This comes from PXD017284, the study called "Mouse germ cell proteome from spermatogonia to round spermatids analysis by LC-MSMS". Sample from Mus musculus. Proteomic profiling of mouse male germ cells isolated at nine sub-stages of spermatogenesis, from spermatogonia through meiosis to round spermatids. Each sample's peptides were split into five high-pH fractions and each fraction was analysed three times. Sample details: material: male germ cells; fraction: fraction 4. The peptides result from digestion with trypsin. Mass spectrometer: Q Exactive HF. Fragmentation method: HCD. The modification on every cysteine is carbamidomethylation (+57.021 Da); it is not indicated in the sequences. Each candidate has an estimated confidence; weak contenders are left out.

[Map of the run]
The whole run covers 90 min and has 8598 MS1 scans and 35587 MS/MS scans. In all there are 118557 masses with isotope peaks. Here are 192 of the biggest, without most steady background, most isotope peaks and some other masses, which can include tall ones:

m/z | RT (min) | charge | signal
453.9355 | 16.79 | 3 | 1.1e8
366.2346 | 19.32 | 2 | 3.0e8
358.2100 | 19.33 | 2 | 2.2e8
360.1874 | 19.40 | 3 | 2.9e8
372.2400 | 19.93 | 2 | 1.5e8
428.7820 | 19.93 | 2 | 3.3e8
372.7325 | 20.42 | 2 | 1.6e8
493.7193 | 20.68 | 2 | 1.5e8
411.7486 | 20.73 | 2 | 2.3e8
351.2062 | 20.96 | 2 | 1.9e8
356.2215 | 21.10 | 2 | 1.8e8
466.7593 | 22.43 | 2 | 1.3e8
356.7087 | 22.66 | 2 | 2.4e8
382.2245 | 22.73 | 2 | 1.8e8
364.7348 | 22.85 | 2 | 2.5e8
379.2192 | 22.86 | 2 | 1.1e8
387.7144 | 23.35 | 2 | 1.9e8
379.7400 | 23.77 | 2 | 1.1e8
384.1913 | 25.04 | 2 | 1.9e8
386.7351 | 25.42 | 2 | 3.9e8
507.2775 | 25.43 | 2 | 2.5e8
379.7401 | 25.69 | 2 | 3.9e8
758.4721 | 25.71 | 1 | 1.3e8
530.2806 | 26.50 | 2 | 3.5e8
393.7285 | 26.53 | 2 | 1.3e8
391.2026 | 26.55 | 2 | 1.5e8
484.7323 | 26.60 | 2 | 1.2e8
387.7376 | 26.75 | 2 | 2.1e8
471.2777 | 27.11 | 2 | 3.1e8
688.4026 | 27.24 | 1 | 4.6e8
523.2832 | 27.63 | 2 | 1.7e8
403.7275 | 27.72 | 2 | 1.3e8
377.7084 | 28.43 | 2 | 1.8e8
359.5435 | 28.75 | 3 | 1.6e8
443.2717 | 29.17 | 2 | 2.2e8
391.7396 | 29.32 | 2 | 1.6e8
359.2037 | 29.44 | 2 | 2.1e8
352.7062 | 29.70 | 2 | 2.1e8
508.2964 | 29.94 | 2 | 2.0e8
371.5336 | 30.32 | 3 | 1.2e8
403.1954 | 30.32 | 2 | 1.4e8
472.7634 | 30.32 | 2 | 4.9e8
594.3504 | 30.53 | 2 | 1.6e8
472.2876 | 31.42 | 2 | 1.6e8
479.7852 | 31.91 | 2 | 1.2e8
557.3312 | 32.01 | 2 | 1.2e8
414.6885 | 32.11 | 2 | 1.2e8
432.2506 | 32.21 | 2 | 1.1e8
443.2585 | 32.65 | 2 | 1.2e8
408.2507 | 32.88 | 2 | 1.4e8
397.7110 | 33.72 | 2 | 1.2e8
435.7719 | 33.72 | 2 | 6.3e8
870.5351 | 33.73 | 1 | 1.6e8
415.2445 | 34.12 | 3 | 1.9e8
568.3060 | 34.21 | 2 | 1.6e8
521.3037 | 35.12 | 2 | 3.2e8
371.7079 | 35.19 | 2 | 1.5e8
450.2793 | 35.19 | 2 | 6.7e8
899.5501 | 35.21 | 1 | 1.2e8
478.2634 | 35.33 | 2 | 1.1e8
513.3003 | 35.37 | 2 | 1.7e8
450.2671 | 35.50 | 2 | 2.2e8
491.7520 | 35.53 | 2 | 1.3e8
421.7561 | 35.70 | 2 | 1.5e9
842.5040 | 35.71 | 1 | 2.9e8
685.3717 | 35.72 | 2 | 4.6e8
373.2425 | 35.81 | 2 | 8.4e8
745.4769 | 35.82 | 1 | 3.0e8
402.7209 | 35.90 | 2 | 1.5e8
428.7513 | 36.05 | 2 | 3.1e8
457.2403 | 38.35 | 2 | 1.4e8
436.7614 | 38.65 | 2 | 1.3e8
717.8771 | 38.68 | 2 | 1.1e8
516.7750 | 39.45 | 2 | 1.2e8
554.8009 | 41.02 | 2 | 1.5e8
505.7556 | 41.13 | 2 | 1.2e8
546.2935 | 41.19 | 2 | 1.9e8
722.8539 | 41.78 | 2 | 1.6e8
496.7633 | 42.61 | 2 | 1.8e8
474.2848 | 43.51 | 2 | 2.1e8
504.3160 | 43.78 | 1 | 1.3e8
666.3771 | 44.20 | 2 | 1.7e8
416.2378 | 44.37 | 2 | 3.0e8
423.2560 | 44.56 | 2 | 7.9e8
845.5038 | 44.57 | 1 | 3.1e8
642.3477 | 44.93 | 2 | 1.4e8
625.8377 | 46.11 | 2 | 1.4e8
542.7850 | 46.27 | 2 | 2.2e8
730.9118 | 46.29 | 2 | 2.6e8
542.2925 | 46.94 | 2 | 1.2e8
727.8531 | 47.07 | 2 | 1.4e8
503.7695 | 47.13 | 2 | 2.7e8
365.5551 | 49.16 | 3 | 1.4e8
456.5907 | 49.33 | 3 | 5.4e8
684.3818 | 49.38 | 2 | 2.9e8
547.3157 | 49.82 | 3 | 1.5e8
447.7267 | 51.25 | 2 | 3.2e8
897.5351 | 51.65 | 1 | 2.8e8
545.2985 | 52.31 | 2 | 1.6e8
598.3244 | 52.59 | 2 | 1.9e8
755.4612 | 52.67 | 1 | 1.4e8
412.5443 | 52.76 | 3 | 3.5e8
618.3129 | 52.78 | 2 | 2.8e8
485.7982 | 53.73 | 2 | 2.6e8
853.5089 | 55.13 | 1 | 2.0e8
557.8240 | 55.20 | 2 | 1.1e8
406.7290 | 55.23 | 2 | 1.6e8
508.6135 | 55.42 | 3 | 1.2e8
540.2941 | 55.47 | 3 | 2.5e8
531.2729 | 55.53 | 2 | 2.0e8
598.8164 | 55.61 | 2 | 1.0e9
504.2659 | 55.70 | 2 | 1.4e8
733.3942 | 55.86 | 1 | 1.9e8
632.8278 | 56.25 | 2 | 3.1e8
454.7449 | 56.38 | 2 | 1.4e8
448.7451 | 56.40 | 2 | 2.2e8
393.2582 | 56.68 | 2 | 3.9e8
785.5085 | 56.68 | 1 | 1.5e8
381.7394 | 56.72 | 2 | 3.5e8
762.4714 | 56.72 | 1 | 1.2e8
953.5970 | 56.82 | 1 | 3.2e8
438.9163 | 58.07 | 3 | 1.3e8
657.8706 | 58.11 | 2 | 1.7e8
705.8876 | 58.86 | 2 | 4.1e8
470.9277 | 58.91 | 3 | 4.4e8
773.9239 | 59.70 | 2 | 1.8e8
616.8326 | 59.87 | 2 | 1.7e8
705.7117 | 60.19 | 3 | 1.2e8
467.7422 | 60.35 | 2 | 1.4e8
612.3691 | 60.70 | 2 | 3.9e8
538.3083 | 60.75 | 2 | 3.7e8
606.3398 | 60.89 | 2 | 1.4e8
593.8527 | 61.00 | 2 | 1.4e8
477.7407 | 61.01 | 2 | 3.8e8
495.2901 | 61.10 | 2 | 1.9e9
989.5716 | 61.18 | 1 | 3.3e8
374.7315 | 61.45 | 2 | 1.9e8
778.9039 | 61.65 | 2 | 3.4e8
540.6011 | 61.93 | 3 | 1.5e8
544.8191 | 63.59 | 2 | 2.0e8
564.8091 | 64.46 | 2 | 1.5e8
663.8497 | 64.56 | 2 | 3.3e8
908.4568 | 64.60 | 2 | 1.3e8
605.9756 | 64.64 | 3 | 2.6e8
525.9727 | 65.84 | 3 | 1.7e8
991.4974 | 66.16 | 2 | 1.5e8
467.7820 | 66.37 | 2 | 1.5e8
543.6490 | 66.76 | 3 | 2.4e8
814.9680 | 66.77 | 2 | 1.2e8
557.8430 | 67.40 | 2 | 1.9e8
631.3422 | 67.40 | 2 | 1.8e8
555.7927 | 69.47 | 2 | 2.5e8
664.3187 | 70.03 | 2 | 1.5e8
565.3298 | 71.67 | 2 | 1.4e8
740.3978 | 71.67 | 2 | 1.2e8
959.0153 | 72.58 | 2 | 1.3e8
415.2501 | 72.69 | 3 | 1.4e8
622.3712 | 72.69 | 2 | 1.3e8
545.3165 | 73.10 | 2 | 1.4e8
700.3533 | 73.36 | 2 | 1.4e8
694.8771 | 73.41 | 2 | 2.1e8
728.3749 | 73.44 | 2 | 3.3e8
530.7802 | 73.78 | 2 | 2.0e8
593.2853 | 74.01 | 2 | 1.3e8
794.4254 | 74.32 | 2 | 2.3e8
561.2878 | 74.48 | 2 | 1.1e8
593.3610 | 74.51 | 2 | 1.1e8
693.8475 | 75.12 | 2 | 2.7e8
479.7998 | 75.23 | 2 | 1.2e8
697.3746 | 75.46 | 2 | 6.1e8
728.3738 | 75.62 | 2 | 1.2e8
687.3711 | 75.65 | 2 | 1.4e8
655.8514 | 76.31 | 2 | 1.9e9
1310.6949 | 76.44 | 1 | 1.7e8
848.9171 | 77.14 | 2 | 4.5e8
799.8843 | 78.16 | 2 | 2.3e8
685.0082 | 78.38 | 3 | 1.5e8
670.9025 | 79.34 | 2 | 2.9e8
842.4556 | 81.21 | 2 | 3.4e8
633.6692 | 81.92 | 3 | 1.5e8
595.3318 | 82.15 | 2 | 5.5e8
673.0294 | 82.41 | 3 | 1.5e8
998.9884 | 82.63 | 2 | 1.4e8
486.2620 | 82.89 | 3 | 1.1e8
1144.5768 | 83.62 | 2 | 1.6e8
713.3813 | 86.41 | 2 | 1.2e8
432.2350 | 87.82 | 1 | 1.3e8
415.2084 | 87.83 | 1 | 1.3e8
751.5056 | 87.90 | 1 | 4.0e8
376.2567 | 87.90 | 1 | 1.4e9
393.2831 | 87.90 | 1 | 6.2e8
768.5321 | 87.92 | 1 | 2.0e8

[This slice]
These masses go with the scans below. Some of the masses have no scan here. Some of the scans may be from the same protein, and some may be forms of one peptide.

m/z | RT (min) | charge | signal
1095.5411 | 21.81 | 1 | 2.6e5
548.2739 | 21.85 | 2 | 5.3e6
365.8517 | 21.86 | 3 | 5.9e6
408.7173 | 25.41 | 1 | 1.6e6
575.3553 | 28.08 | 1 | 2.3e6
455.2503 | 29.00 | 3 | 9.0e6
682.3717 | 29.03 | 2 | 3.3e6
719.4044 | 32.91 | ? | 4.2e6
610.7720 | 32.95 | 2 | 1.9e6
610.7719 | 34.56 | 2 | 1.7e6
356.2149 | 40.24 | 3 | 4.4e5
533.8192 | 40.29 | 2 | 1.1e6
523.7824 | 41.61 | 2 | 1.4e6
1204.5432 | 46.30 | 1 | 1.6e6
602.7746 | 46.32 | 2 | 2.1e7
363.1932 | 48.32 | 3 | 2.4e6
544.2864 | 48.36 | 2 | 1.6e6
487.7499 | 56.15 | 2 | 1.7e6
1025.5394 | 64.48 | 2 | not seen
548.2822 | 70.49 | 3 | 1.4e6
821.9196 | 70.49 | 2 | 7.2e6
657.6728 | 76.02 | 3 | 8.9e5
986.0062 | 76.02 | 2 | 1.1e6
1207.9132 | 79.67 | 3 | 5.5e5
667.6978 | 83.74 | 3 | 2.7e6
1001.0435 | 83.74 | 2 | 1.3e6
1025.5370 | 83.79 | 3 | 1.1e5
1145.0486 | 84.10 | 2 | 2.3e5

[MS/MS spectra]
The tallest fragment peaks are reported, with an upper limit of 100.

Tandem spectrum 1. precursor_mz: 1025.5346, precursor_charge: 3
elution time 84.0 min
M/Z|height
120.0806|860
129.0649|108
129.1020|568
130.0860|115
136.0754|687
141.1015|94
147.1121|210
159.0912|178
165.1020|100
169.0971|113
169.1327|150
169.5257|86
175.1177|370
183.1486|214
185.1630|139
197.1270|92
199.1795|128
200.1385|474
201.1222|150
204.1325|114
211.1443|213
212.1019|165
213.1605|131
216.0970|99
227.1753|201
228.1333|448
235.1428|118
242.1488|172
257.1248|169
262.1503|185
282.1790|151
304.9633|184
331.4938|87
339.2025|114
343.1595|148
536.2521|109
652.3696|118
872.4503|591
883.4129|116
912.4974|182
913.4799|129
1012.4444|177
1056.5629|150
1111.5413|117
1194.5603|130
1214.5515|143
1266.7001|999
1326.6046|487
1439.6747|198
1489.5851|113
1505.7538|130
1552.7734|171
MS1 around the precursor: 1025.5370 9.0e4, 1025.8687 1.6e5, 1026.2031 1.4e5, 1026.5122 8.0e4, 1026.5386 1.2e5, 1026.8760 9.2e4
Rank 1: LLSTESHDEVTNILQQPLALGYFVSTAK
Confidence: high
Peak annotations:
y1	147.11
y6	652.37
y8	872.45
y10	1056.56
y12	1266.70
b2	227.18
b8	883.41
b9	1012.44
b10	1111.54
b12	1326.60
b13	1439.67
b14	1552.77
y1-H2O	129.10
y1-NH3	130.09
y2-H2O	200.14
y2-NH3	201.12
b11-H2O	1194.56
a2	199.18
int. PL-CO	183.15
int. PL	211.14
int. TN	216.10
int. NI	228.13
int. LQ	242.15
int. QQ	257.12
int. PLA	282.18
int. QPL	339.20
immonium F	120.08
immonium Y	136.08

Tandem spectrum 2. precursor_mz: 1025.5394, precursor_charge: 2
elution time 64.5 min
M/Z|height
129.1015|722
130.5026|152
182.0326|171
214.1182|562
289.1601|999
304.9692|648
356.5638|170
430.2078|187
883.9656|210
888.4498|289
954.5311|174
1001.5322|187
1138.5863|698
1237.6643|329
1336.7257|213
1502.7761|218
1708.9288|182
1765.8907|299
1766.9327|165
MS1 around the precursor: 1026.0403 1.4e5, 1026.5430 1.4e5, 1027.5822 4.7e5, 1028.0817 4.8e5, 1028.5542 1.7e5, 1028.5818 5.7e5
Rank 1: GGVAPGFQVVHLNAVTVDNR
Confidence: high
Peak annotations:
y2	289.16
y8	888.45
y9	1001.53
y10	1138.59
y11	1237.66
y12	1336.73
b3	214.12
int. PGFQ	430.21

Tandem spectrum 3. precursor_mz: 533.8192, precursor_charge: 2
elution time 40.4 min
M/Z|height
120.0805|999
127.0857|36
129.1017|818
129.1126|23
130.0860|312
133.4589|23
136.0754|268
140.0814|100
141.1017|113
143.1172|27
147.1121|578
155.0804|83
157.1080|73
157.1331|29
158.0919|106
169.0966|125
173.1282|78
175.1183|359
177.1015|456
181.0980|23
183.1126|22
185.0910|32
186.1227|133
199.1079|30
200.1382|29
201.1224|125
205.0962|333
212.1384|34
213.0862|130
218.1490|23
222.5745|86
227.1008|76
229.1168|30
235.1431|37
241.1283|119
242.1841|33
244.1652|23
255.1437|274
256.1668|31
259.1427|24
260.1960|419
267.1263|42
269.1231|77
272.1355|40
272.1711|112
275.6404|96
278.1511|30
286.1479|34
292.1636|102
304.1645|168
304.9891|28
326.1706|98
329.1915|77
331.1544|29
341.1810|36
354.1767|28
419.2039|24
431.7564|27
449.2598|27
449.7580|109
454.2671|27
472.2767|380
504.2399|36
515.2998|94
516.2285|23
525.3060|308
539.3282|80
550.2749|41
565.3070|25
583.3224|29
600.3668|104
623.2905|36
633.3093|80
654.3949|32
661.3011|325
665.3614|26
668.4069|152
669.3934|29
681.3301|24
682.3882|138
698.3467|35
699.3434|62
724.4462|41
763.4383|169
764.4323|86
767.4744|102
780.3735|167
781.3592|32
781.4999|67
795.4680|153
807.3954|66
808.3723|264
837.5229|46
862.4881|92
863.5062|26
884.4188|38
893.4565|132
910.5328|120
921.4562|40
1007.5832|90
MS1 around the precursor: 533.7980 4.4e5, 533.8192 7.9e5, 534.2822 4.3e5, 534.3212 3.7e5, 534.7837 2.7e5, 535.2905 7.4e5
Rank 1: RELPSVLPR
Confidence: very high
Peak annotations:
y1	175.12
y2	272.17
y6	668.41
y7	781.50
y8	910.53
b2	286.15
b5	583.32
b5^2	292.16
b6	682.39
b7	795.47
y1-H2O	157.11
y1-NH3	158.09
y2-NH3	255.14
b2-NH3	269.12
b5-H2O	565.31
b6-NH3	665.36
a1	129.11
a6	654.39
a7	767.47
prec-NH3^2	525.31
Probable co-eluting peptide: RDFNQFIK, 2+, precursor 534.28. Ions: y1 147.11, y2 260.20, b2 272.14, b3 419.20, b5 661.30, b6 808.37, b7 921.46

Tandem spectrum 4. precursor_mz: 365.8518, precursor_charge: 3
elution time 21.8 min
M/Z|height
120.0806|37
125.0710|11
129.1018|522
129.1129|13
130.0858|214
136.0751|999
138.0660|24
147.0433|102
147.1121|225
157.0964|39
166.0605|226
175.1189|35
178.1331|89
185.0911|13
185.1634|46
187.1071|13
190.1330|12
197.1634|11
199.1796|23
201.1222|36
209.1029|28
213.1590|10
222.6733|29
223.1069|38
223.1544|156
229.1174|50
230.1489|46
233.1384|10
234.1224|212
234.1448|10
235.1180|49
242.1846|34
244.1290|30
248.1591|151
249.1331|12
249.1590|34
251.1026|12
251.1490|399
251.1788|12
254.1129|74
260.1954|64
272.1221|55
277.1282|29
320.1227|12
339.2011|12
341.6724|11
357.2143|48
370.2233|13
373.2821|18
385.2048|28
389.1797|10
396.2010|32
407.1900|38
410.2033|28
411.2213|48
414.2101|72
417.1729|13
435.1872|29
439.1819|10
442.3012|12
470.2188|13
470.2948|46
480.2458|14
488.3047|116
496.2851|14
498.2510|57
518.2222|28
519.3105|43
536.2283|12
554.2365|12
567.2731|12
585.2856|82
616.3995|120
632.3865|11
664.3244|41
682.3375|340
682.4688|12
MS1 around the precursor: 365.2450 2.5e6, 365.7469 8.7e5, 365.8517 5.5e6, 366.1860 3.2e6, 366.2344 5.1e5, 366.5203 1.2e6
Rank 1: YLHPSSYTK
Confidence: very high
Peak annotations:
y1	147.11
y2	248.16
y3	411.22
y4	498.25
y5	585.29
y6	682.34
y6^2	341.67
y7^2	410.20
b3	414.21
y1-H2O	129.10
y1-NH3	130.09
y2-H2O	230.15
y4-H2O	480.25
y5-H2O	567.27
y6-H2O	664.32
b3-H2O	396.20
a2	249.16
int. PS-CO	157.10
int. PS	185.09
int. SY-CO	223.11
int. LH-CO	223.15
int. HP	235.12
int. SY	251.10
int. LH	251.15
int. PSS-H2O	254.11
int. PSS	272.12
int. PSSY	435.19
int. SSYT	439.18
int. PSSYT	536.23
immonium Y	136.08

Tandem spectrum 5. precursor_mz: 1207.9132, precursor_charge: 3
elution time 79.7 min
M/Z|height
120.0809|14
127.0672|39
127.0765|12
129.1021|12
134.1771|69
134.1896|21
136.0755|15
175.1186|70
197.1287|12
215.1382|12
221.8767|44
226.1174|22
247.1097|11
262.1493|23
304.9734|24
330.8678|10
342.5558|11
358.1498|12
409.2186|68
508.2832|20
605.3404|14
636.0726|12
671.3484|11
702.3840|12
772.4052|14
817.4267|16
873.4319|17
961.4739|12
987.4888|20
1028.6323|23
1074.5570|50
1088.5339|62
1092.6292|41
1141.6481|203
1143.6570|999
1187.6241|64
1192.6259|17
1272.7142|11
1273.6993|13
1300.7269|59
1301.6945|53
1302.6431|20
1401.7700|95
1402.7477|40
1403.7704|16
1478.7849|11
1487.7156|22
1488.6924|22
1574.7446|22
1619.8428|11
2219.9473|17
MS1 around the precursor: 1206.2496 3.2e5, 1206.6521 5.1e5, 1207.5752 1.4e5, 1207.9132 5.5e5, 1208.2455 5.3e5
Rank 1: RLSFTPDGSLLLTPAGCMESGENVTNTTYVFSR via the M+1 peak
Confidence: very high
Peak annotations:
y1	175.12
y2	262.15
y3	409.22
y4	508.28
y5	671.35
y6	772.41
y7	873.43
y8	987.49
y9	1088.53
y13	1487.72
y14	1574.74
y20	2219.95
b5	605.34
b6	702.38
b7	817.43
b9	961.47
b10	1074.56
b11	1187.62
b12	1300.73
b13	1401.77
int. PAG	226.12
immonium F	120.08
immonium Y	136.08

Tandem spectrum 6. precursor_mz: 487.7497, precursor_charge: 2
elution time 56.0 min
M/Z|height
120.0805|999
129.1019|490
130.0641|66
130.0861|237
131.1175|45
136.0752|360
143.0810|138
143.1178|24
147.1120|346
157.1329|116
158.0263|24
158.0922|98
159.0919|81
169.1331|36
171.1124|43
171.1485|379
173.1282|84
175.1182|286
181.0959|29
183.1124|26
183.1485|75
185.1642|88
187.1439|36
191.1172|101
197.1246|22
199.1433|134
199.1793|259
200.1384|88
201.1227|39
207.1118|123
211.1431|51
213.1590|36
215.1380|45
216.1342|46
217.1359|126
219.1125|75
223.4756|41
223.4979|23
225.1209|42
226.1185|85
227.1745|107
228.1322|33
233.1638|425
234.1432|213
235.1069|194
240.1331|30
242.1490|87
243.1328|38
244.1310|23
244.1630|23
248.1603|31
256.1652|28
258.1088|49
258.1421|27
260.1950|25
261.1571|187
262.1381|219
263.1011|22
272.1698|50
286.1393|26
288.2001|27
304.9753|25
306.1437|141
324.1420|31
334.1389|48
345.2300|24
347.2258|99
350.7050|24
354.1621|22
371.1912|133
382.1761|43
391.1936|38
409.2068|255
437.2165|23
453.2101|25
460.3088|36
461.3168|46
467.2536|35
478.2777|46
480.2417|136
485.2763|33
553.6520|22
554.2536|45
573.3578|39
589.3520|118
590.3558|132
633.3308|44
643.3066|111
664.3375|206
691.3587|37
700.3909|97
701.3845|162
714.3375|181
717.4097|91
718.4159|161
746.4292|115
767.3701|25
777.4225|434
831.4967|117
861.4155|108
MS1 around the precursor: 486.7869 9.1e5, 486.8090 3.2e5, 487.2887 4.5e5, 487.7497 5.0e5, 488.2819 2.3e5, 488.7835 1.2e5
Rank 1: IFAYAFDK
Confidence: very high
Peak annotations:
y1	147.11
y2	262.14
y3	409.21
y4	480.24
y5	643.31
y6	714.34
y7	861.42
b2	261.16
y1-H2O	129.10
y1-NH3	130.09
y2-H2O	244.13
y3-H2O	391.19
a2	233.16
int. AYA	306.14
int. AFD	334.14
int. FAY	382.18
int. FAYA	453.21
immonium F	120.08
immonium Y	136.08

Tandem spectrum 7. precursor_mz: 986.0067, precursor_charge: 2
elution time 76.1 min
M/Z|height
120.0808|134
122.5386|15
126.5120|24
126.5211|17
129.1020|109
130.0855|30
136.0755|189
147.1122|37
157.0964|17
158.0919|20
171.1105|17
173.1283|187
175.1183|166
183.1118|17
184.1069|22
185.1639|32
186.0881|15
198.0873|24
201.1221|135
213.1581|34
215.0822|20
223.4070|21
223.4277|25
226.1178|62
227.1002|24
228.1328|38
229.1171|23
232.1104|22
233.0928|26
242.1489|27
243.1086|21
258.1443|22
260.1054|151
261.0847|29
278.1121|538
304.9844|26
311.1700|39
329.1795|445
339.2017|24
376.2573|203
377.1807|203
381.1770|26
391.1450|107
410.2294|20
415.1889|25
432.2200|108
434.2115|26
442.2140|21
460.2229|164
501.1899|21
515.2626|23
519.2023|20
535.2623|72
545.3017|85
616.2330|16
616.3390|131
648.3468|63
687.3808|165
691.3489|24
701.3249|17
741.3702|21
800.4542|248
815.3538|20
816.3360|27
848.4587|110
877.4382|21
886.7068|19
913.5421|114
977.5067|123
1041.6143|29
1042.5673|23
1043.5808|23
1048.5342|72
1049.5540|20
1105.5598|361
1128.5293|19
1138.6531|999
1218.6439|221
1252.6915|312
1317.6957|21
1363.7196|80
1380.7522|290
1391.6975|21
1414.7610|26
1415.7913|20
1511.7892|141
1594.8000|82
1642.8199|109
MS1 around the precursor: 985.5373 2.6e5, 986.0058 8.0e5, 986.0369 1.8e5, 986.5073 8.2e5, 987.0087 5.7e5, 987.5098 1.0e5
Rank 1: TVQMMQNPQILAALQER
Confidence: very high
Peak annotations:
y1	175.12
y3	432.22
y4	545.30
y5	616.34
y6	687.38
y7	800.45
y8	913.54
y9	1041.61
y10	1138.65
y11	1252.69
y12	1380.75
y13	1511.79
y14	1642.82
b2	201.12
b3	329.18
b4	460.22
y1-NH3	158.09
y3-NH3	415.19
y12-NH3	1363.72
y15-NH3^2	877.44
b2-H2O	183.11
b3-H2O	311.17
b4-H2O	442.21
b7-H2O	815.35
b7-NH3	816.34
a2	173.13
prec-NH3^2	977.51
int. PQ	226.12
int. VQ	228.13
int. QM-CO	232.11
int. QI	242.15
int. QN	243.11
int. QM	260.11
int. PQI	339.20
int. QMM	391.15
int. QMMQ	519.20

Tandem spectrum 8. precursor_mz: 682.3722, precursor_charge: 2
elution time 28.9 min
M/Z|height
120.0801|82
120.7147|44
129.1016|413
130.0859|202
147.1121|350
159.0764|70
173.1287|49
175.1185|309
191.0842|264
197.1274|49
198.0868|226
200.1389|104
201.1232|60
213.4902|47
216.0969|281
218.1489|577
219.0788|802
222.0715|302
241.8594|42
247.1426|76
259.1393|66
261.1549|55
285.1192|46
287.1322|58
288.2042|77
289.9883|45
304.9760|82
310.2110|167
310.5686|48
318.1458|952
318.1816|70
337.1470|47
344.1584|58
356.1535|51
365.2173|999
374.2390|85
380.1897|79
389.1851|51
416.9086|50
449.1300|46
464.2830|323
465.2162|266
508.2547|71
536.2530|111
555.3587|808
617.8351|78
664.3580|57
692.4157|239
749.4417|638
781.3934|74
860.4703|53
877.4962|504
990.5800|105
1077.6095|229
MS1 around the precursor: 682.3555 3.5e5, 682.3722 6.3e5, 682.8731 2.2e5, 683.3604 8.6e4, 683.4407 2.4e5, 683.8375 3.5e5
Rank 1: ASGASLQGHPAVLR
Confidence: very high
Peak annotations:
y1	175.12
y2	288.20
y5	555.36
y6	692.42
y7	749.44
y8	877.50
y9	990.58
y10	1077.61
b2	159.08
b3	216.10
b4	287.13
y8-NH3	860.47
b3-H2O	198.09
b5-H2O	356.15
a4	259.14

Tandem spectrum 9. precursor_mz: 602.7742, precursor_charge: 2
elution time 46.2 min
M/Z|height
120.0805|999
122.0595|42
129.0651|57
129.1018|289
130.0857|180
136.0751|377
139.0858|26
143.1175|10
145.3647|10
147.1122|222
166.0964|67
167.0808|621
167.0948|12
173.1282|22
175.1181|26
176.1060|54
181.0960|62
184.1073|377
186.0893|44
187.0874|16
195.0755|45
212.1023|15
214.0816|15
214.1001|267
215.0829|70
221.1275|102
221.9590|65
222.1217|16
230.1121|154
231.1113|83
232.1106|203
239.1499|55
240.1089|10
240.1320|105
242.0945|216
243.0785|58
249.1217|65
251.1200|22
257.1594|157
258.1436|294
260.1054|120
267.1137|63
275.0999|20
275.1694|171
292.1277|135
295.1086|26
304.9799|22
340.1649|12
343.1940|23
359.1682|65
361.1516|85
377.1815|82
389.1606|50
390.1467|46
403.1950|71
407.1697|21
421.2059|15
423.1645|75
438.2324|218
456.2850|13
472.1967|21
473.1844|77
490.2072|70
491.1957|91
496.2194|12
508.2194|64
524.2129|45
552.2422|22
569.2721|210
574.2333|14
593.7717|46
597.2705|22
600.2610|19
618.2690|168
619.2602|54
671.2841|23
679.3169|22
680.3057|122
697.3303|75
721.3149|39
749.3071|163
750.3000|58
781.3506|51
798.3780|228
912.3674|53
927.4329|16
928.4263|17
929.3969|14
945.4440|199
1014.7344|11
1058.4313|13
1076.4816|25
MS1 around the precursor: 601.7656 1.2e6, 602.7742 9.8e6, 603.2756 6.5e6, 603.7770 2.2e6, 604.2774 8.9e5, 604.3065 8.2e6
Rank 1: QMFTQMYQK
Confidence: very high
Peak annotations:
y1	147.11
y2	275.17
y3	438.23
y4	569.27
y5	697.33
y6	798.38
y7	945.44
y8	1076.48
b2	260.11
b3	407.17
b4	508.22
b8	1058.43
y1-H2O	129.10
y1-NH3	130.09
y2-H2O	257.16
y2-NH3	258.14
y3-NH3	421.21
y4-NH3	552.24
y5-NH3	680.31
y6-NH3	781.35
y7-H2O	927.43
y7-NH3	928.43
b2-H2O	242.09
b2-NH3	243.08
b3-H2O	389.16
b3-NH3	390.15
b4-H2O	490.21
b4-NH3	491.20
b5-H2O	618.27
b6-H2O	749.31
b7-H2O	912.37
a2	232.11
prec-H2O^2	593.77
int. TQ-H2O	212.10
int. FT-CO	221.13
int. TQ	230.11
int. FT-H2O	231.11
int. FT	249.12
int. MY-CO	267.11
int. YQ	292.13
int. MY	295.11
int. FTQ-H2O	359.17
int. TQM	361.15
int. FTQ	377.18
int. QMY	423.16
int. TQMY	524.21
immonium F	120.08
immonium Y	136.08

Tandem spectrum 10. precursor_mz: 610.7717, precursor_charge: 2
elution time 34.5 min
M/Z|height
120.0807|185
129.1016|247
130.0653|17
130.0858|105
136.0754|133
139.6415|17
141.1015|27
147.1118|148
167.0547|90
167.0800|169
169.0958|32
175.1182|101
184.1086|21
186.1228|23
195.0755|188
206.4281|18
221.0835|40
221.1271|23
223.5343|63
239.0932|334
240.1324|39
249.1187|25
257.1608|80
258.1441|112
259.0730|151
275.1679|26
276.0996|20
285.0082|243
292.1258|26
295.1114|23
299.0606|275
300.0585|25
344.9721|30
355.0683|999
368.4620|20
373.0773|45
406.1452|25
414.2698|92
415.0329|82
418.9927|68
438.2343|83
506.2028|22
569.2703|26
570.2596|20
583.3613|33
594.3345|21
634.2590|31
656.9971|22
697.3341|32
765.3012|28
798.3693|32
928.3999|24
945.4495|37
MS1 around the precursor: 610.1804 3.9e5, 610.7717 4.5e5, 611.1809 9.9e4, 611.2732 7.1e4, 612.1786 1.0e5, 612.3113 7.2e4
Relative to scan 9, this peptide measures about 16.00 Da heavier. The peaks in common include scan 9's y1, y2, y3, y4, y5, y6 and y7. Moved by the same mass: scan 9's b2 to 276.10.
Rank 1: QM[+15.9949]FTQMYQK
Confidence: very high
Peak annotations:
y1	147.11
y2	275.17
y3	438.23
y4	569.27
y5	697.33
y6	798.37
y7	945.45
b2	276.10
y1-H2O	129.10
y1-NH3	130.09
y2-H2O	257.16
y2-NH3	258.14
y7-NH3	928.40
b2-NH3	259.07
b3-NH3	406.15
b4-H2O	506.20
b5-H2O	634.26
b6-H2O	765.30
immonium F	120.08
immonium Y	136.08

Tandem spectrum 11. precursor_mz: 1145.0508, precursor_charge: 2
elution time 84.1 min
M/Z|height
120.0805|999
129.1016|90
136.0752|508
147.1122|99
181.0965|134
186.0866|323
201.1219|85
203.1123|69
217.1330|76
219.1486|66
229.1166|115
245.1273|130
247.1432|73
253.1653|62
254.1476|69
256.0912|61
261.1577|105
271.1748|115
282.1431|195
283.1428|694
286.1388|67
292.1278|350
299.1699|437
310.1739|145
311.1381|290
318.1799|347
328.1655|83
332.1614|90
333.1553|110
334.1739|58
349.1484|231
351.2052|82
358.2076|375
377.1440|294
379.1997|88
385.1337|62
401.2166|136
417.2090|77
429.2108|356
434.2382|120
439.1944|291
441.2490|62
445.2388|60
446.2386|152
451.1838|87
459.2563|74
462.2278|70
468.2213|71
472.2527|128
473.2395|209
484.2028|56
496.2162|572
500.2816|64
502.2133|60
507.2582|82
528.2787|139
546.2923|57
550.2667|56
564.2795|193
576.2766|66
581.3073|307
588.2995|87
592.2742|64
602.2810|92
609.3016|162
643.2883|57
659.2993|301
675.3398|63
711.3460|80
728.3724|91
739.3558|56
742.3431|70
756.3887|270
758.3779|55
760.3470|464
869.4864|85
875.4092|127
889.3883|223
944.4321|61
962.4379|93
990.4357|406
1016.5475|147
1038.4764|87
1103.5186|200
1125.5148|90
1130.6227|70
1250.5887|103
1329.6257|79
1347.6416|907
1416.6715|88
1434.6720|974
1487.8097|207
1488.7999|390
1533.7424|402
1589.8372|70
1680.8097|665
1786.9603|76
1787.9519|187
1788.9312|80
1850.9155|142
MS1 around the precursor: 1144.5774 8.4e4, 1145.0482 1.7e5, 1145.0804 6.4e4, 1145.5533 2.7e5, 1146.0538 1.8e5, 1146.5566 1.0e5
Rank 1: FYQGIFVSPFLTETGEYYK
Confidence: very high
Peak annotations:
y1	147.11
y2	310.17
y3	473.24
y4	602.28
y5	659.30
y6	760.35
y7	889.39
y8	990.44
y9	1103.52
y10	1250.59
y11	1347.64
y12	1434.67
y13	1533.74
y14	1680.81
y16	1850.92
b2	311.14
b3	439.19
b4	496.22
b5	609.30
y1-H2O	129.10
y6-H2O	742.34
y11-H2O	1329.63
y12-H2O	1416.67
b5-NH3	592.27
a2	283.14
a4	468.22
a5	581.31
int. QG	186.09
int. PF-CO	217.13
int. FV-CO	219.15
int. PF	245.13
int. FV	247.14
int. IF	261.16
int. YQ	292.13
int. QGI	299.17
int. GIF	318.18
int. SPF	332.16
int. FVS	334.17
int. YQG	349.15
int. QGIF	446.24
int. TGEY	451.18
int. PFLT	459.26
int. PFLTE	588.30
immonium F	120.08
immonium Y	136.08
Probable co-eluting peptide: VEGSEPTTPFNLFIGNLNPNK, 2+, precursor 1144.58. Ions: b2 229.12, b3 286.14, y3 358.21, y4 472.25, b5 502.21, y8 869.49, y9 1016.55

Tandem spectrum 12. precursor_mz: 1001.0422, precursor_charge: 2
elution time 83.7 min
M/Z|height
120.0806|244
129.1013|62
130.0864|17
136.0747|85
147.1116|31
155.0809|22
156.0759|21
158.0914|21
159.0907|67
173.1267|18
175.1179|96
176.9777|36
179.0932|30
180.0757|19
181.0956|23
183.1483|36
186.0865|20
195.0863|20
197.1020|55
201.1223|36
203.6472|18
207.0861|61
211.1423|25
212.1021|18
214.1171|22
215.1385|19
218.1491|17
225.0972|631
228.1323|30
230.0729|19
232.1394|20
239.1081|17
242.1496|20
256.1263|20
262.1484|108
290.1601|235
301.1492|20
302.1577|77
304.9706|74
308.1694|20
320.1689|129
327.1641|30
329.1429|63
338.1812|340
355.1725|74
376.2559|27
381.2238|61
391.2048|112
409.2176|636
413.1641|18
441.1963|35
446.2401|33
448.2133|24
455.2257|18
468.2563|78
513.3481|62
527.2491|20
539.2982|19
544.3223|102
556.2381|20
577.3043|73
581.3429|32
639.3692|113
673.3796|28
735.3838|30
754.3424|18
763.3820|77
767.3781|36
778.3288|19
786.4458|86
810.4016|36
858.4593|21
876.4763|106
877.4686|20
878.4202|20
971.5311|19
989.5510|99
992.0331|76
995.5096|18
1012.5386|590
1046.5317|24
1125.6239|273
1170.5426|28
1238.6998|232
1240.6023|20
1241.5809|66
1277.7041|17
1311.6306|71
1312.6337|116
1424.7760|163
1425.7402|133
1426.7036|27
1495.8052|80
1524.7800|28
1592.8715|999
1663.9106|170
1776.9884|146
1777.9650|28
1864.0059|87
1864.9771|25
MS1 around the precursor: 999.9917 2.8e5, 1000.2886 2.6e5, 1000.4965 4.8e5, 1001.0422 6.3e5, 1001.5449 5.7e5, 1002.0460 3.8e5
Rank 1: HSLAPAWLLPELEALQGR
Confidence: very high
Peak annotations:
y1	175.12
y2	232.14
y5	544.32
y7	786.45
y9	1012.54
y10	1125.62
y11	1238.70
y12	1424.78
y13	1495.81
y14	1592.87
y15	1663.91
y16	1776.99
y17	1864.01
b2	225.10
b3	338.18
b4	409.22
b6	577.30
b7	763.38
b8	876.48
b9	989.55
y1-NH3	158.09
y9-NH3	995.51
b2-H2O	207.09
b3-H2O	320.17
b4-H2O	391.20
b8-H2O	858.46
b9-H2O	971.53
a2	197.10
a4	381.22
prec-H2O^2	992.03
int. SL-CO	173.13
int. LP-CO	183.15
int. QG	186.09
int. SL	201.12
int. LP	211.14
int. LQ	242.15
int. PAW	355.17
int. PAWL	468.26
int. PAWLL	581.34
immonium W	159.09

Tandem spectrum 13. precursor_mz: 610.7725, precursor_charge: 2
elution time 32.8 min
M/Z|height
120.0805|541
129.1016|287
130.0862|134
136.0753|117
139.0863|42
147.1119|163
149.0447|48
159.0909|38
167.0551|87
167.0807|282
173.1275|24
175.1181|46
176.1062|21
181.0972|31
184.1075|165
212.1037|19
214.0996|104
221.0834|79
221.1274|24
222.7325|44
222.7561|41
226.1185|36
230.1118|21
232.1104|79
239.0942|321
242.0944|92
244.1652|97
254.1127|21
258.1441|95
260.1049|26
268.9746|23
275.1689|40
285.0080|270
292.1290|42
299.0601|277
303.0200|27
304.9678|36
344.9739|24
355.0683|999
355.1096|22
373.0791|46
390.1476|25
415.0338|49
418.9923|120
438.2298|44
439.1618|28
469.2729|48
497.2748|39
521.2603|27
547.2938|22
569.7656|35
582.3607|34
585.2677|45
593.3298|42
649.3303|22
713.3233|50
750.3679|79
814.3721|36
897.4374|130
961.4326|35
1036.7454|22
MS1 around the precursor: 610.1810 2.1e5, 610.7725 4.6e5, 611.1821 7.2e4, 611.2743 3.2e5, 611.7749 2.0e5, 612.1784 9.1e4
The same precursor as scan 10, but 2 min earlier. A modification may sit on another residue here, which would move the fragments between the two sites. Shared peaks include that scan's y1, y2 and y3.
Rank 1: QMFTQM[+15.9949]YQK
Confidence: very high
Peak annotations:
y1	147.11
y2	275.17
y3	438.23
y4	585.27
y5	713.32
y6	814.37
y7	961.43
b2	260.10
y1-H2O	129.10
y1-NH3	130.09
y2-NH3	258.14
y5-CH4SO	649.33
y6-CH4SO	750.37
y7-CH4SO	897.44
b2-H2O	242.09
b3-NH3	390.15
a2	232.11
int. QM[+15.9949]Y	439.16
immonium F	120.08
immonium Y	136.08

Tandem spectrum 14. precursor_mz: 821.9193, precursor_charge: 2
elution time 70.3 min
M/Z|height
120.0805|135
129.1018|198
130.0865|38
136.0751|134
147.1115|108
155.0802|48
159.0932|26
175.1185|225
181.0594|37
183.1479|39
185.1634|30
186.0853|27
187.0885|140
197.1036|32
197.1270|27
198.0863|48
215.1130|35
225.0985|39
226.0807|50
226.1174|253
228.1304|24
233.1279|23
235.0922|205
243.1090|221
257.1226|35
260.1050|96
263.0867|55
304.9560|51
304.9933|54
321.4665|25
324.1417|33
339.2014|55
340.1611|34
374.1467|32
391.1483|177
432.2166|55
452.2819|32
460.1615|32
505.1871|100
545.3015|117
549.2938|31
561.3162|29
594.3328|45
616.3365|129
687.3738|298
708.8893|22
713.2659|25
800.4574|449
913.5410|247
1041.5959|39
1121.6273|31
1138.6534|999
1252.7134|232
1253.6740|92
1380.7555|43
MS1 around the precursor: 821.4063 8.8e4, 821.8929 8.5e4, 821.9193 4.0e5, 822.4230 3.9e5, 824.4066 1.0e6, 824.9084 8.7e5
Relative to scan 7, this peptide measures about 328.17 Da lighter. Shared peaks include scan 7's y4, y5, y6, y7, y8, y9, y10 and y12.
Rank 1: MMQNPQILAALQER
Confidence: very high
Peak annotations:
y1	175.12
y3	432.22
y4	545.30
y5	616.34
y6	687.37
y7	800.46
y8	913.54
y9	1041.60
y10	1138.65
y12	1380.76
b2	263.09
b3	391.15
b4	505.19
y10-NH3	1121.63
y10-NH3^2	561.32
b6-NH3	713.27
a2	235.09
int. QN-CO	215.11
int. PQ	226.12
int. QN	243.11
int. MQ	260.11
int. PQI	339.20
int. QNP	340.16
int. MQN	374.15
int. PQIL	452.28

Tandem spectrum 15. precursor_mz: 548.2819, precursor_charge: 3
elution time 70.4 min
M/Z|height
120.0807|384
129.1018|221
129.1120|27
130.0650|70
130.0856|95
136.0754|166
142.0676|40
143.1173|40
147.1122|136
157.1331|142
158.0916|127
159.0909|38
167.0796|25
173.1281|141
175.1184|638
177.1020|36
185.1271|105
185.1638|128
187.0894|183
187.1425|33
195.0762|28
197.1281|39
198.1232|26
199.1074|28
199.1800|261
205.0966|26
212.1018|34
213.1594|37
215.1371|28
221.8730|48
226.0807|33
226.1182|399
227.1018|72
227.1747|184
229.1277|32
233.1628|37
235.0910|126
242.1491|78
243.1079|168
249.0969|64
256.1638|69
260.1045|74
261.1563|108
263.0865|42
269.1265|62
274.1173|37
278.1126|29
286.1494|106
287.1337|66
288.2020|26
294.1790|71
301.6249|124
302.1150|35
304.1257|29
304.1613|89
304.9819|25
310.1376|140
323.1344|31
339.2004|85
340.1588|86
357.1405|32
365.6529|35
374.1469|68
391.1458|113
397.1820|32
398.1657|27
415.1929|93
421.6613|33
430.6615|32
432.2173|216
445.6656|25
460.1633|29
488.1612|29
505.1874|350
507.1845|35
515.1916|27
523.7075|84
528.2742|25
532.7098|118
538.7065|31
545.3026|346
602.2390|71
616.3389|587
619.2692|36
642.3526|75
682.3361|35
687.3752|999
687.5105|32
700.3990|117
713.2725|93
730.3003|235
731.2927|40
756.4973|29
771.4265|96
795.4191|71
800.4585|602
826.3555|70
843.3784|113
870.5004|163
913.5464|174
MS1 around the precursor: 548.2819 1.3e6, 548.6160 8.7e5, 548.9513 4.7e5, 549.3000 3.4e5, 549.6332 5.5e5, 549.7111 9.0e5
Same neutral mass as scan 14, in a different charge state and at about the same time. Shared peaks include scan 14's b4, y1, y3, y4, y5, y6, y7 and y8.
Rank 1: MMQNPQILAALQER
Confidence: very high
Peak annotations:
y1	175.12
y2	304.16
y3	432.22
y4	545.30
y5	616.34
y6	687.38
y7	800.46
y8	913.55
b2	263.09
b3	391.15
b4	505.19
b5	602.24
b6	730.30
b7	843.38
y1-NH3	158.09
y2-H2O	286.15
y2-NH3	287.13
y3-NH3	415.19
y4-NH3	528.27
b4-NH3	488.16
b6-NH3	713.27
b7-NH3	826.36
a2	235.09
int. LA-CO	157.13
int. LA	185.13
int. PQ-CO	198.12
int. IL-CO	199.18
int. NP	212.10
int. PQ	226.12
int. IL	227.17
int. QI	242.15
int. QN	243.11
int. LAA	256.16
int. MQ	260.10
int. PQI	339.20
int. QNP	340.16
int. MQN	374.15
immonium R	129.11

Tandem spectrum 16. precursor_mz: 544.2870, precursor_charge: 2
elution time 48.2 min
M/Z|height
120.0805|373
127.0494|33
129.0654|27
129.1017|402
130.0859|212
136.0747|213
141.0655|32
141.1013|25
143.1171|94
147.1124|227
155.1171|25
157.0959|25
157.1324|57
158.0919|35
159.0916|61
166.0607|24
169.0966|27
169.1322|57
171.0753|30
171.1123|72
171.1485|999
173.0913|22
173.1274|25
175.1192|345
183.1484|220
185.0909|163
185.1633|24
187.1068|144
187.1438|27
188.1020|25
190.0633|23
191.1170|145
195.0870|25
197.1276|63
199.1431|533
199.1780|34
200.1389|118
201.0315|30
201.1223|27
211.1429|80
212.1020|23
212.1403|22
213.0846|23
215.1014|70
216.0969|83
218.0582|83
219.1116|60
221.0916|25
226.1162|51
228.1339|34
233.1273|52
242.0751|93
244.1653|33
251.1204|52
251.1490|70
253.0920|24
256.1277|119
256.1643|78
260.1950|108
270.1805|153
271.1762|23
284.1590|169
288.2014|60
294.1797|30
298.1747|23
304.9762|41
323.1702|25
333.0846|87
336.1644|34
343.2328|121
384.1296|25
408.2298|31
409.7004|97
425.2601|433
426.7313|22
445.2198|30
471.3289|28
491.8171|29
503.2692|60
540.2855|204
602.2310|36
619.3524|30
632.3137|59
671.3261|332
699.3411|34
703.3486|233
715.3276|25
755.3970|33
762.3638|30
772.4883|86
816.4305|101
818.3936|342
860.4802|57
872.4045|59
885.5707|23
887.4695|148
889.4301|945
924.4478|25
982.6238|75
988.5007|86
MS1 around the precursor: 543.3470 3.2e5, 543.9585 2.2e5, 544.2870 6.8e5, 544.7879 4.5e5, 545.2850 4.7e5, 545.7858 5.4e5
Rank 1: VVAFMDHIR
Confidence: very high
Peak annotations:
y1	175.12
y2	288.20
y3	425.26
y4	540.29
y5	671.33
y5^2	336.16
y6	818.39
y6^2	409.70
y7	889.43
y7^2	445.22
y8	988.50
b2	199.14
b3	270.18
y1-NH3	158.09
y2-NH3	271.18
y3-NH3	408.23
y7-NH3	872.40
a2	171.15
int. VA-CO	143.12
int. VA	171.11
int. AF-CO	191.12
int. AF	219.11
int. HI	251.15
int. DH	253.09
int. MDH	384.13
immonium F	120.08

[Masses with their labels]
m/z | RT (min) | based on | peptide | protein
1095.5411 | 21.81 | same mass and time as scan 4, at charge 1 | YLHPSSYTK | Cul2
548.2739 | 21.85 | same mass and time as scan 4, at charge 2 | YLHPSSYTK | Cul2
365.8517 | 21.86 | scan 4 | YLHPSSYTK | Cul2
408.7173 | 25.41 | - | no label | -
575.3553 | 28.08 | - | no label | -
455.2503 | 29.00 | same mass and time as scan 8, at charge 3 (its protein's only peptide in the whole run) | ASGASLQGHPAVLR | Ngdn (rests on one peptide)
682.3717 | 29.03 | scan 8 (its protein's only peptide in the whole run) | ASGASLQGHPAVLR | Ngdn (rests on one peptide)
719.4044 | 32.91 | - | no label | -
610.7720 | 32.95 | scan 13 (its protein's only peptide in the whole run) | QMFTQM[+15.9949]YQK | Anxa7 (rests on one peptide)
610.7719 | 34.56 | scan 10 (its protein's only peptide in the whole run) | QM[+15.9949]FTQMYQK | Anxa7 (rests on one peptide)
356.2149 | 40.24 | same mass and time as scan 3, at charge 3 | RELPSVLPR | Firrm
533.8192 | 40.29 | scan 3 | RELPSVLPR | Firrm
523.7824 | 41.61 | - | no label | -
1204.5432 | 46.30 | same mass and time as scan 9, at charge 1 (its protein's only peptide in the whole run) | QMFTQMYQK | Anxa7 (rests on one peptide)
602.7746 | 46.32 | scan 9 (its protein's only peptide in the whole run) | QMFTQMYQK | Anxa7 (rests on one peptide)
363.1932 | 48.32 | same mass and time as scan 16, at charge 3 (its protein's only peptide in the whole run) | VVAFMDHIR | Nr2f2 (or a close relative) (rests on one peptide)
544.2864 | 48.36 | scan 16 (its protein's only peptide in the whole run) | VVAFMDHIR | Nr2f2 (or a close relative) (rests on one peptide)
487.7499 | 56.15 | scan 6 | IFAYAFDK | Zmynd19
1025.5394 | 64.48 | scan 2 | GGVAPGFQVVHLNAVTVDNR | Zmynd19
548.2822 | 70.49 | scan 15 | MMQNPQILAALQER | Nap1l1
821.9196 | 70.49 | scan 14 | MMQNPQILAALQER | Nap1l1
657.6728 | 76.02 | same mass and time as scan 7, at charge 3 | TVQMMQNPQILAALQER | Nap1l1
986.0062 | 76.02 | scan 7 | TVQMMQNPQILAALQER | Nap1l1
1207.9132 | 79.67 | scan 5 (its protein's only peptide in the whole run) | RLSFTPDGSLLLTPAGCMESGENVTNTTYVFSR via the M+1 peak | Chaf1b (rests on one peptide)
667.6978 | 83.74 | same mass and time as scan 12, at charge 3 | HSLAPAWLLPELEALQGR | Firrm
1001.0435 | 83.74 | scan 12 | HSLAPAWLLPELEALQGR | Firrm
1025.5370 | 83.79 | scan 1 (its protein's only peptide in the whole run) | LLSTESHDEVTNILQQPLALGYFVSTAK | Med13 (rests on one peptide)
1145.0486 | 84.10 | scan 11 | FYQGIFVSPFLTETGEYYK | Cul2

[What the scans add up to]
- Scans 2 and 6: 2 peptides of Zinc finger MYND domain-containing protein 19 (Zmynd19, Q9CQG3). These scans cover residues 51-58 and 78-97 of its 227 residues.
- Scans 3 and 12: 2 peptides of FIGNL1-interacting regulator of recombination and mitosis (Firrm, Q3TQQ9). These scans cover residues 27-35 and 875-892 of its 903 residues.
- Scans 4 and 11: 2 peptides of Cullin-2 (Cul2, Q9D4H8). These scans cover residues 202-220 and 253-261 of its 745 residues.
- Scans 7, 14 and 15: 2 peptides of Nucleosome assembly protein 1-like 1 (Nap1l1, P28656). These scans cover residues 39-55 of its 391 residues.